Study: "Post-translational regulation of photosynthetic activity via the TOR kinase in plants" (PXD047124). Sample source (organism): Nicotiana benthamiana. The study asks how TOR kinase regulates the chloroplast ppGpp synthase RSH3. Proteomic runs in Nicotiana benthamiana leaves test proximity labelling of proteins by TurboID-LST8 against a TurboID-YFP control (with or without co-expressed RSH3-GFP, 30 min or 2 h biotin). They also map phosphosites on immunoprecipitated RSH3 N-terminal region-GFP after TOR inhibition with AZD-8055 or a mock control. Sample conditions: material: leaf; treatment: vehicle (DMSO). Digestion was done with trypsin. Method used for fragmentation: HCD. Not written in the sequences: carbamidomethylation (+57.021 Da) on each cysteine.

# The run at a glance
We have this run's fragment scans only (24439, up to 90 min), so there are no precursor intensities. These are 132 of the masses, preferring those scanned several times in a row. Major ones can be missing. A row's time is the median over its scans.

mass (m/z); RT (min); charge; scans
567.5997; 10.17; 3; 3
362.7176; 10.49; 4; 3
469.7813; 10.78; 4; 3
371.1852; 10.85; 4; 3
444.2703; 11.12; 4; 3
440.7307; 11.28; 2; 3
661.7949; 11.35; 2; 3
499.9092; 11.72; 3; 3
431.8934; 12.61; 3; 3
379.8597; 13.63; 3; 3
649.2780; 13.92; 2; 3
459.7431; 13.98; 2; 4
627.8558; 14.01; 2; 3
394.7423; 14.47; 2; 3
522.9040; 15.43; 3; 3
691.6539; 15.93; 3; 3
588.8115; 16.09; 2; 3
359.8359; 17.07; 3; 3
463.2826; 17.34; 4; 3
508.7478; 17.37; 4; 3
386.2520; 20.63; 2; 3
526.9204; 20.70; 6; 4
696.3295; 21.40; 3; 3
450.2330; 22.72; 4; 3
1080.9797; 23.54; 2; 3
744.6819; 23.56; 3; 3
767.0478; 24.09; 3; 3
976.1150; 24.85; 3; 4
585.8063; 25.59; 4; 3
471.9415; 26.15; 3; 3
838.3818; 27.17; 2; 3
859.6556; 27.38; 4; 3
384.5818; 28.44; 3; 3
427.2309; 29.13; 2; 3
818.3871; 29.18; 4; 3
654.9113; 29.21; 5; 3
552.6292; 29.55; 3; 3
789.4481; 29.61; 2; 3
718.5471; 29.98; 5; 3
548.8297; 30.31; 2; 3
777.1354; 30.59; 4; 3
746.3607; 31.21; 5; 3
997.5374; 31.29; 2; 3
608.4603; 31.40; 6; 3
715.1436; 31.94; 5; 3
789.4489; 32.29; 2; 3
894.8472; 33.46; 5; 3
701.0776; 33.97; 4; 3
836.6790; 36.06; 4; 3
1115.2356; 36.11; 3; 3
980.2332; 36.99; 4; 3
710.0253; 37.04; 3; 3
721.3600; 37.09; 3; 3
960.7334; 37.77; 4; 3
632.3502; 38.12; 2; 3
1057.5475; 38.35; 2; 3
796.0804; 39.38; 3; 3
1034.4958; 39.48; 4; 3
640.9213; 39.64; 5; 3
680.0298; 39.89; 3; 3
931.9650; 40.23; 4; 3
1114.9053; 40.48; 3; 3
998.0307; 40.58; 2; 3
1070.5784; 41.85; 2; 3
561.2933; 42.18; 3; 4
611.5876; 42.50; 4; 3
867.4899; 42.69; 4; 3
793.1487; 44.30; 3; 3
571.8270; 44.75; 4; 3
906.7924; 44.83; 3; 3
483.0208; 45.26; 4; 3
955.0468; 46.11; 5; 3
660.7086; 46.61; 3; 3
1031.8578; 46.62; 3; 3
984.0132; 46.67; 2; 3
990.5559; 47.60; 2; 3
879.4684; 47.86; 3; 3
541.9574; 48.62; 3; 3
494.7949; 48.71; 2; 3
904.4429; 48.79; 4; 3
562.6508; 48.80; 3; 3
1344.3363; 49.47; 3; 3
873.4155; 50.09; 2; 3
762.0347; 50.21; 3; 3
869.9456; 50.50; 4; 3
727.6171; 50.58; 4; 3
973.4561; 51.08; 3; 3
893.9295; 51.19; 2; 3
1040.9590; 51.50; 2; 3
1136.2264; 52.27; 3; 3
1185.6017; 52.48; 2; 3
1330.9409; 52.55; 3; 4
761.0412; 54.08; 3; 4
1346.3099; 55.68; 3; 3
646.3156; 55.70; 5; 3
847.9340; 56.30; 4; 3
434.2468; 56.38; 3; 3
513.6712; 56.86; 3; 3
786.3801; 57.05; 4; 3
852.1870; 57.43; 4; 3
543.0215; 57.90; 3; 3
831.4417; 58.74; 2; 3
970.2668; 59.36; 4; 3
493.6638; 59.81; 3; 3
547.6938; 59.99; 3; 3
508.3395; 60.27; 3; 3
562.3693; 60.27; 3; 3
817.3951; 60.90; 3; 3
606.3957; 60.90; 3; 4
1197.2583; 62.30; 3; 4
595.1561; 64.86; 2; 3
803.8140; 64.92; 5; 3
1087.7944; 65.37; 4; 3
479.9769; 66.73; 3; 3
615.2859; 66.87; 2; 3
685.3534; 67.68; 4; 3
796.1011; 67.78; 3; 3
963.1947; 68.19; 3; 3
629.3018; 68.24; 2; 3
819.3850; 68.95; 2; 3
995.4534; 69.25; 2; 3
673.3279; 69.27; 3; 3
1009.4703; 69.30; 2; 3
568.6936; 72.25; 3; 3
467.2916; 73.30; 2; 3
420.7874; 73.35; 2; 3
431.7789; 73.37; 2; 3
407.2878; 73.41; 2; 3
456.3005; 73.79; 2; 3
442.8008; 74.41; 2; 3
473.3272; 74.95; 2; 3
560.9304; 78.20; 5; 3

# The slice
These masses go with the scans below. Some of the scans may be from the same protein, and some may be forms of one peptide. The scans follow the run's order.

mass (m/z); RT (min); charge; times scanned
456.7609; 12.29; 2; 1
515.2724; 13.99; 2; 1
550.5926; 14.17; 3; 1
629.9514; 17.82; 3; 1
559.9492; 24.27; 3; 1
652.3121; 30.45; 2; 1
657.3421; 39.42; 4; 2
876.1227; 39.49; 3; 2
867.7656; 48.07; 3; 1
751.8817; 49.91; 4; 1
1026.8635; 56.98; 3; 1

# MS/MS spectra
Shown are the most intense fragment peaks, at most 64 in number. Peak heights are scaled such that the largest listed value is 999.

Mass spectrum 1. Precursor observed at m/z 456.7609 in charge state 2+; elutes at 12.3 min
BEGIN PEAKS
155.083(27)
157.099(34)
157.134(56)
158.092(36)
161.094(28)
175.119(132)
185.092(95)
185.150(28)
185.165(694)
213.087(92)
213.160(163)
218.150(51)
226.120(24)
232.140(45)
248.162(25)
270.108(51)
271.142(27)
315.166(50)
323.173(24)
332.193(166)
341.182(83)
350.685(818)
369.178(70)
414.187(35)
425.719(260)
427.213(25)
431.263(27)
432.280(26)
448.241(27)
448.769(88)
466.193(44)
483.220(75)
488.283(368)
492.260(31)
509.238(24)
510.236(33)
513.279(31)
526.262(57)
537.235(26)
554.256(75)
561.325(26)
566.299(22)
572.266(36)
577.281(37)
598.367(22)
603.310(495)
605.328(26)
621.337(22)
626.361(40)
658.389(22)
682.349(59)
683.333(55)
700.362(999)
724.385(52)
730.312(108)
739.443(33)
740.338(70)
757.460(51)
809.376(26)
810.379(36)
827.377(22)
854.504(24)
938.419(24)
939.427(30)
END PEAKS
Peptide call: IVPDGVNAK
Confidence: almost certain, 99%
Peak identities:
internal GV	157.099
internal PD-CO	185.092
a2	185.165
internal PD	213.087
b2	213.160
y2	218.150
internal PDG	270.108
internal GVN	271.142
y3-NH3	315.166
y3	332.193
y7++	350.685
internal VPDG	369.178
y4	431.263
internal PDGVN	483.220
y5	488.283
internal PDGVNA	554.256
y6	603.310
y7-H2O	682.349
y7-NH3	683.333
y7	700.362

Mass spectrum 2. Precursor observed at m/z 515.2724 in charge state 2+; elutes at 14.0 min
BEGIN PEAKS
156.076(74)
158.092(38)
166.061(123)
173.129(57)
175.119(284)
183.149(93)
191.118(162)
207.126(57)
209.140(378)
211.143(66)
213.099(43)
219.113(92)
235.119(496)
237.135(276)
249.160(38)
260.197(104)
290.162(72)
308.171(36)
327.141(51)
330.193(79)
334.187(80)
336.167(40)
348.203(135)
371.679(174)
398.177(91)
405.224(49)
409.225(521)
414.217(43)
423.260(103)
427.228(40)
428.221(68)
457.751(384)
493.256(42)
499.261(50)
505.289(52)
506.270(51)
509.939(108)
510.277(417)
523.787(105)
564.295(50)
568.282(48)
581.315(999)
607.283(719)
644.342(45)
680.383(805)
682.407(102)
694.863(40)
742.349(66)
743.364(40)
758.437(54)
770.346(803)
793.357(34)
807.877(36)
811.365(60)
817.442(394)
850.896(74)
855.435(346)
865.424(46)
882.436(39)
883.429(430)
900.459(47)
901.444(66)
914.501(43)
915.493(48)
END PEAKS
Peptide call: FSRTDYLK
Confidence: more likely than not, 75%
Peak identities:
y2	260.197
y3	423.260
precursor-H2O++	506.270
b5	607.283
a6	742.349
b6	770.346
a7	855.435
b7-H2O	865.424
b7	883.429

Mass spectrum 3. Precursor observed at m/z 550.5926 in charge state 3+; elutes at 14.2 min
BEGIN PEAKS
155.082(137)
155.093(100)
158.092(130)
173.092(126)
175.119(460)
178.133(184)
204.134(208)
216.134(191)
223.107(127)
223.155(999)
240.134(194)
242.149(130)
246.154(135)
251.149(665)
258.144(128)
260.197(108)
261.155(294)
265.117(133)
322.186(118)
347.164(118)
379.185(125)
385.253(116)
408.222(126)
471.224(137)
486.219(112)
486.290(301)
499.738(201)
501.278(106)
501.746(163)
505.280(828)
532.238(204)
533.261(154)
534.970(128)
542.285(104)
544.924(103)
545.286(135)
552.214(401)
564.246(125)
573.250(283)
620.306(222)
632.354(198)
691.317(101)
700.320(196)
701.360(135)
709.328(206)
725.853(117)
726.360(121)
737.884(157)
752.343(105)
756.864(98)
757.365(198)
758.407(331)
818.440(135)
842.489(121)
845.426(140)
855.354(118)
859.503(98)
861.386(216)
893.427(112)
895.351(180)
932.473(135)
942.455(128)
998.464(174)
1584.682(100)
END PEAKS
Peptide call: HIGQDTGPSHDPFGGK
Confidence: almost certain, 99%
Peak identities:
internal GP	155.082
y2	204.134
a2	223.155
b2	251.149
y3	261.155
y7++	379.185
y4	408.222
y9++	471.224
y10++	499.738
y5	505.280
precursor-NH3+++	544.924
b11-H2O++	564.246
b11++	573.250
y6	620.306
b7-H2O	691.317
y14++	700.320
b7	709.328
b15++	752.343
y15++	756.864
y7	757.365
b9	893.427
y10	998.464

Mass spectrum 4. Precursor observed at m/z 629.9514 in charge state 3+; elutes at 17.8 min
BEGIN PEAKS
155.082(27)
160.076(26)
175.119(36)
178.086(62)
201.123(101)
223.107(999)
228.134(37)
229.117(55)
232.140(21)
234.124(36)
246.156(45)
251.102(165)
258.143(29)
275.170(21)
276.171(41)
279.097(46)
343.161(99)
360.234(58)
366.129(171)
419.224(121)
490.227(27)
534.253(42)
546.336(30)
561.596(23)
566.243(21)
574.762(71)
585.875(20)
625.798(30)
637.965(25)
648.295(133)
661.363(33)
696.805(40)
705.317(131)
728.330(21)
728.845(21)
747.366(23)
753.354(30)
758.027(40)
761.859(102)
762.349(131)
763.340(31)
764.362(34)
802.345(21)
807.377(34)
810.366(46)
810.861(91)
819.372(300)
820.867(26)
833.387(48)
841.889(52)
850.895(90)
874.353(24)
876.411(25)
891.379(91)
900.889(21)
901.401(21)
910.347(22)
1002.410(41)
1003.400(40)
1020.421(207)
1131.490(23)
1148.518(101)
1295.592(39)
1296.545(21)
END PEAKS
Peptide call: SYDLNFKEENNDGSQK
Confidence: almost certain, 99%
Peak identities:
internal DL-CO	201.123
a2	223.107
internal LN	228.134
internal DL	229.117
b2	251.102
y2-NH3	258.143
y2	275.170
internal FK	276.171
internal YD	279.097
internal DLN	343.161
b3	366.129
y4	419.224
b8-H2O++	490.227
y5	534.253
y10-NH3++	566.243
y10++	574.762
y6	648.295
y12-NH3++	696.805
y12++	705.317
y13++	761.859
y14-H2O++	810.366
y14-NH3++	810.861
y14++	819.372
y8-NH3	874.353
y8	891.379
y9-H2O	1002.410
y9-NH3	1003.400
y9	1020.421
y10-NH3	1131.490
y10	1148.518
y11	1295.592

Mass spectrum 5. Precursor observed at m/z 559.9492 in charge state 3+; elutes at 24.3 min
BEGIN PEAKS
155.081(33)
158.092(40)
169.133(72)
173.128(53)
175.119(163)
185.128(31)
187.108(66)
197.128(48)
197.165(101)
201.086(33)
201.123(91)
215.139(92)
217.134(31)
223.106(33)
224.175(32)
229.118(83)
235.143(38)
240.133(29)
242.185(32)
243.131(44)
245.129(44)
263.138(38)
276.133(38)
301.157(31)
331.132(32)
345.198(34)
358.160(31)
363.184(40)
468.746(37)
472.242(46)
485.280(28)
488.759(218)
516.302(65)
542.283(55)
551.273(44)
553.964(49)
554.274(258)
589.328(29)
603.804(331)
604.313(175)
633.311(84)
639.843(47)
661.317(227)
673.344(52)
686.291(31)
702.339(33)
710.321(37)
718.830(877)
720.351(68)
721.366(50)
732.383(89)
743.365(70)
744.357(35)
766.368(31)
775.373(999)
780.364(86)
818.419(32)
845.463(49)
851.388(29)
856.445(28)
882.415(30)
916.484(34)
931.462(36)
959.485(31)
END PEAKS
Peptide call: KLDDTEFRNPWTR
Confidence: almost certain, 99%
Peak identities:
y1-NH3	158.092
y1	175.119
internal LD-CO	201.123
b2-H2O	224.175
internal LD	229.118
b2	242.185
b4	472.242
y7++	488.759
b9-H2O++	551.273
precursor-NH3+++	554.274
y9++	603.804
y10++	661.317
y5	673.344
y11-NH3++	710.321
y11++	718.830
b12-H2O++	743.365
y12-H2O++	766.368
y12++	775.373
y7-NH3	959.485

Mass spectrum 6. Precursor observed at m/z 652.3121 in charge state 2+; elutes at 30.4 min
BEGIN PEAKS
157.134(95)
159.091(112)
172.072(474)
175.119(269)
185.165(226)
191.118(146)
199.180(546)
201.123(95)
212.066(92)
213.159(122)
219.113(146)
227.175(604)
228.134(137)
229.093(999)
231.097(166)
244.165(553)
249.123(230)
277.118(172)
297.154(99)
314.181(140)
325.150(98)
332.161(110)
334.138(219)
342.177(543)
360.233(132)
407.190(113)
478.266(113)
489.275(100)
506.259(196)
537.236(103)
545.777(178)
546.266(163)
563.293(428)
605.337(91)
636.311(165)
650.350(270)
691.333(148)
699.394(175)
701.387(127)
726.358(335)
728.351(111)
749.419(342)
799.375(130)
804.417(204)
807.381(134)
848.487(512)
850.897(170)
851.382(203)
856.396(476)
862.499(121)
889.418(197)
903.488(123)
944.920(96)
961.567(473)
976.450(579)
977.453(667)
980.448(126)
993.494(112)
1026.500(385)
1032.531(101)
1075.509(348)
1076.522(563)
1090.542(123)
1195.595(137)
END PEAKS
Peptide call: FEGLGYVMSGSR isolated at M+1
Confidence: highly likely, 90%
Peak identities:
y1	175.119
a2	249.123
b2	277.118
b3	334.138
y6	636.311
y7	799.375
y8	856.396
y10	1026.500

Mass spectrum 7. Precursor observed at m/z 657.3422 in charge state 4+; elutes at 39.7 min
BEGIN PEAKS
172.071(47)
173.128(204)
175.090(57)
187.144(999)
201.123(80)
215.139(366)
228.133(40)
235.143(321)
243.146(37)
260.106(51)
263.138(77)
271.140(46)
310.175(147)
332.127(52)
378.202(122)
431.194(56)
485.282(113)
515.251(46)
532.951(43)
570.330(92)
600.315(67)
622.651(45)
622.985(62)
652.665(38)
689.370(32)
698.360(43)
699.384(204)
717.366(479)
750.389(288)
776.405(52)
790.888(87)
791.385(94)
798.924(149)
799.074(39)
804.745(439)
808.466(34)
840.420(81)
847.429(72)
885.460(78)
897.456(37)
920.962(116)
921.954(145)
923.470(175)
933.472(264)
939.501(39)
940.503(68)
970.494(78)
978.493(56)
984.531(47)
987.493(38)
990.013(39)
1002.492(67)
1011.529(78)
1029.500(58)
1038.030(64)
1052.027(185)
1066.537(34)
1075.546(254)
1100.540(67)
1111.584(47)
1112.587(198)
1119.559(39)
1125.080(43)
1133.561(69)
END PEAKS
Peptide call: TIYVGNLPGDIREREVEDLFYK
Confidence: about even, 45%
Competing matches: TLYVGNLPGDIREREVEDLFYK (about even, 45%)
The sequence fits with Ile and with Leu.
Peak identities for the first candidate:
internal GN	172.071
a2	187.144
b2	215.139
internal NL	228.133
internal YV-CO	235.143
internal YV	263.138
internal VGN	271.140
y2	310.175
b3	378.202
y12+++	532.951
y4	570.330
y15+++	622.651
y15+++ 13C	622.985
y17+++	698.360
y18+++	717.366
y19+++	750.389
y12++	798.924
y20+++	804.745
y13-H2O++	847.429
y15++	933.472
y16++	990.013
y17-H2O++	1038.030
y18-H2O++	1066.537
y18++	1075.546
y19++	1125.080

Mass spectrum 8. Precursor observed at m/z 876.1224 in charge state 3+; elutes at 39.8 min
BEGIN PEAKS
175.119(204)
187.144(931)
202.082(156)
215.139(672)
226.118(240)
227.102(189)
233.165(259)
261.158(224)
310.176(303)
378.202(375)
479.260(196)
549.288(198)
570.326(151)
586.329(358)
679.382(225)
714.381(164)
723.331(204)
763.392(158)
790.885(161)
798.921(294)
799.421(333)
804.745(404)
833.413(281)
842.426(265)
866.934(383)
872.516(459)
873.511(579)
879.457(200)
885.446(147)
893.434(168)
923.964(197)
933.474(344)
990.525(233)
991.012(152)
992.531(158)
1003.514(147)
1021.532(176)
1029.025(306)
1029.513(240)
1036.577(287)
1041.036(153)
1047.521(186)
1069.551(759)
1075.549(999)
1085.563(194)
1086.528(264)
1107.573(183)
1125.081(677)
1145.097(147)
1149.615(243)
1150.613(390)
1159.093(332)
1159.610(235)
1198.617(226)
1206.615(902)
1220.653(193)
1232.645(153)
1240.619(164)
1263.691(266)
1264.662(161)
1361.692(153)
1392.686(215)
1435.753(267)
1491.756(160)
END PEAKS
Peptide call: TIYVGNLPGDIREREVEDLFYK
Confidence: about even, 45%
Competing matches: TLYVGNLPGDIREREVEDLFYK (about even, 45%)
The sequence fits with Ile and with Leu.
Peak identities for the first candidate:
a2	187.144
b2	215.139
y2	310.176
b3	378.202
y4	570.326
y12++	798.921
y12++ 13C	799.421
y20+++	804.745
y15++	933.474
b18++	1029.025
y18++	1075.549
b19++	1085.563
y19++	1125.081
b20++	1159.093
y9	1198.617
y20++	1206.615
b21++	1240.619

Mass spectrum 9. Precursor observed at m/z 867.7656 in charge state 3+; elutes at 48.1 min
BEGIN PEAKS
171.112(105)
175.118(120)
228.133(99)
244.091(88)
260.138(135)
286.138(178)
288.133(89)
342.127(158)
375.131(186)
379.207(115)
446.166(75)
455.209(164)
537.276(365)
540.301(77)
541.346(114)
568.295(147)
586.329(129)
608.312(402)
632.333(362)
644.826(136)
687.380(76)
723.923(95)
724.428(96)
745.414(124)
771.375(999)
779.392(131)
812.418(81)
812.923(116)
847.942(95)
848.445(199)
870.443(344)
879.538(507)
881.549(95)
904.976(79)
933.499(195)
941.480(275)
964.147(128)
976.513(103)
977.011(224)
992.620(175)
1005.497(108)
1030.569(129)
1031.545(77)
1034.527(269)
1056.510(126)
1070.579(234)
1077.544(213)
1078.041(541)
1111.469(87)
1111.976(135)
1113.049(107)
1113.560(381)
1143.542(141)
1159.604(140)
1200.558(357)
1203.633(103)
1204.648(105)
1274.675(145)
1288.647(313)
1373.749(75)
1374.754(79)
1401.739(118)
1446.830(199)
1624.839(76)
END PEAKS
Peptide call: YNQLLRIEEELGSDAVYAGASFR
Confidence: almost certain, 99%
Peak identities:
y1	175.118
y5-H2O++	260.138
internal DAV	286.138
y5	537.276
y6	608.312
b5	632.333
b10++	644.826
y7	771.375
y8	870.443
y9	941.480
b8	1030.569
y10	1056.510
y11	1143.542
b9	1159.604
y12	1200.558
b10	1288.647
b11	1401.739

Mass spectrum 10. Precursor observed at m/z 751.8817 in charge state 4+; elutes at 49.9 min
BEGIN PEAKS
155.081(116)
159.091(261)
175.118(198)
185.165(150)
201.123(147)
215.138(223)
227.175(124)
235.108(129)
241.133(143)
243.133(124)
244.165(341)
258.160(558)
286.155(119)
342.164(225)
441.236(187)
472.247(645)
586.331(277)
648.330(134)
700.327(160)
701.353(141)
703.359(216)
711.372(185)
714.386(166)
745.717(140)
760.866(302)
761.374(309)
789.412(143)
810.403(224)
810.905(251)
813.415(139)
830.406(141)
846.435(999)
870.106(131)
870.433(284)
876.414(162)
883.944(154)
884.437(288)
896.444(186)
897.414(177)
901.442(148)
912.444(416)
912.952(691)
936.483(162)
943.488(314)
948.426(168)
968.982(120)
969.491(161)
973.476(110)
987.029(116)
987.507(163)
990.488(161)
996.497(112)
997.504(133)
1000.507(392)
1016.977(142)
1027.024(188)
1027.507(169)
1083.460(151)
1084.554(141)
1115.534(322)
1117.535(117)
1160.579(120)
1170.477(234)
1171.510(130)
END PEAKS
Peptide call: WVSGTGIEAIGDKLLNSFDGPPTFEQPK isolated at M+1
Confidence: more likely than not, 65%
Competing matches: WVSGTGIEAIGDKLLN[Deamidated]SFDGPPTFEQPK (less likely, 20%)
A deamidated peptide is hard to tell from a heavier isotope of the unmodified one.
Peak identities for the first candidate:
imm. W	159.091
y2	244.165
a2	258.160
b2	286.155
y8++	472.247
y5	648.330
internal PPTFEQ	700.327
b14++	714.386
b8	830.406
y7	846.435
b9	901.442
b18-NH3++	936.483
y8	943.488
y9	1000.507
y10	1115.534

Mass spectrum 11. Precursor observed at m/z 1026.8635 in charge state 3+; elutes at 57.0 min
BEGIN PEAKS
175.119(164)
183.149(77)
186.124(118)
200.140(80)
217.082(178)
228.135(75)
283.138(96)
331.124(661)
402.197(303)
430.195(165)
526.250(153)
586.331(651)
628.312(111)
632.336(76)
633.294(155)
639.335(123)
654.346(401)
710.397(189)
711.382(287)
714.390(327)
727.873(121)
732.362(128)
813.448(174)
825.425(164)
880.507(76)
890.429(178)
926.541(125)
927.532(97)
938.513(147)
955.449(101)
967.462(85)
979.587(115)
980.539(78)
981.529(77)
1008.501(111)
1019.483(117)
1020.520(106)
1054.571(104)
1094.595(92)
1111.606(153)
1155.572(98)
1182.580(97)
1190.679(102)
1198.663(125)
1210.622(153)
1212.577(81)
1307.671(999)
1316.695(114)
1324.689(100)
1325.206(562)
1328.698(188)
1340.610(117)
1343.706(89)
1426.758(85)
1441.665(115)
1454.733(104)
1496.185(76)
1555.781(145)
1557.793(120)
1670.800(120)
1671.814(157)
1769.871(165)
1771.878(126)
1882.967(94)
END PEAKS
Peptide call: TDNVPEEAVIKIVDTFPGQSIDFFGALR
Confidence: almost certain, 99%
Peak identities:
y1	175.119
b2	217.082
internal PGQ	283.138
b3	331.124
a4	402.197
b4	430.195
internal PEEAV	526.250
internal PEEAVI	639.335
y12++	654.346
y6	710.397
y13++	727.873
y7	825.425
y8	938.513
b9	955.449
y9-NH3	1008.501
y11	1210.622
y12	1307.671
y24-NH3++	1316.695
y24++	1325.206
y13	1454.733
y14	1555.781
y15	1670.800
y15 13C	1671.814
y16	1769.871
b16	1771.878
y17	1882.967

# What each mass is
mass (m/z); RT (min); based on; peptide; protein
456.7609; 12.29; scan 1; IVPDGVNAK; a variant or close relative of 60S ribosomal protein L10-like (A0A1U7Y5A6)
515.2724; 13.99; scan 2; FSRTDYLK (uncertain); 60S ribosomal protein L10-like (A0A1U7Y5A6), if the peptide is right
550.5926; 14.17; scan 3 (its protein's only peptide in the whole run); HIGQDTGPSHDPFGGK; NKAP-like protein (A0A1U7W7P4) (rests on one peptide)
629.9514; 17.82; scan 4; SYDLNFKEENNDGSQK; phosphopyruvate hydratase (A0A1U7VQN7)
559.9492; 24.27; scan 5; KLDDTEFRNPWTR; a variant or close relative of Serine/arginine-rich-splicing factor SR34-like isoform X1 (A0A1U7Y5Q7)
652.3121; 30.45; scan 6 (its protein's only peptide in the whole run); FEGLGYVMSGSR isolated at M+1; NKAP-like protein (A0A1U7W7P4) (rests on one peptide)
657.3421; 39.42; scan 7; TIYVGNLPGDIREREVEDLFYK (I or L uncertain); Serine/arginine-rich-splicing factor SR34-like isoform X1 (A0A1U7Y5Q7)
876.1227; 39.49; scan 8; TIYVGNLPGDIREREVEDLFYK (I or L uncertain); Serine/arginine-rich-splicing factor SR34-like isoform X1 (A0A1U7Y5Q7)
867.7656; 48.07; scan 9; YNQLLRIEEELGSDAVYAGASFR; phosphopyruvate hydratase (A0A1U7VQN7)
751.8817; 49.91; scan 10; WVSGTGIEAIGDKLLNSFDGPPTFEQPK isolated at M+1 (uncertain); RCA
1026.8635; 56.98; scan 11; TDNVPEEAVIKIVDTFPGQSIDFFGALR; RCA

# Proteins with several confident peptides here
- Scans 3 and 6: 2 peptides of NKAP-like protein (LOC104221330, A0A1U7W7P4, Nicotiana sylvestris). These scans cover residues 435-446 and 496-511 of its 518 residues.
- Scans 4 and 9: 2 peptides of phosphopyruvate hydratase (LOC104215959, A0A1U7VQN7, Nicotiana sylvestris). These scans cover residues 262-277 and 416-438 of its 444 residues.
- Scans 5, 7 and 8: 2 peptides of Serine/arginine-rich-splicing factor SR34-like isoform X1 (LOC104245536, A0A1U7Y5Q7, Nicotiana sylvestris) or of its close relatives.
- Scans 10 and 11: 2 peptides of Ribulose bisphosphate carboxylase/oxygenase activase 2, chloroplastic (RCA, Q40565, Nicotiana tabacum). These scans cover residues 326-353 and 364-391 of its 439 residues.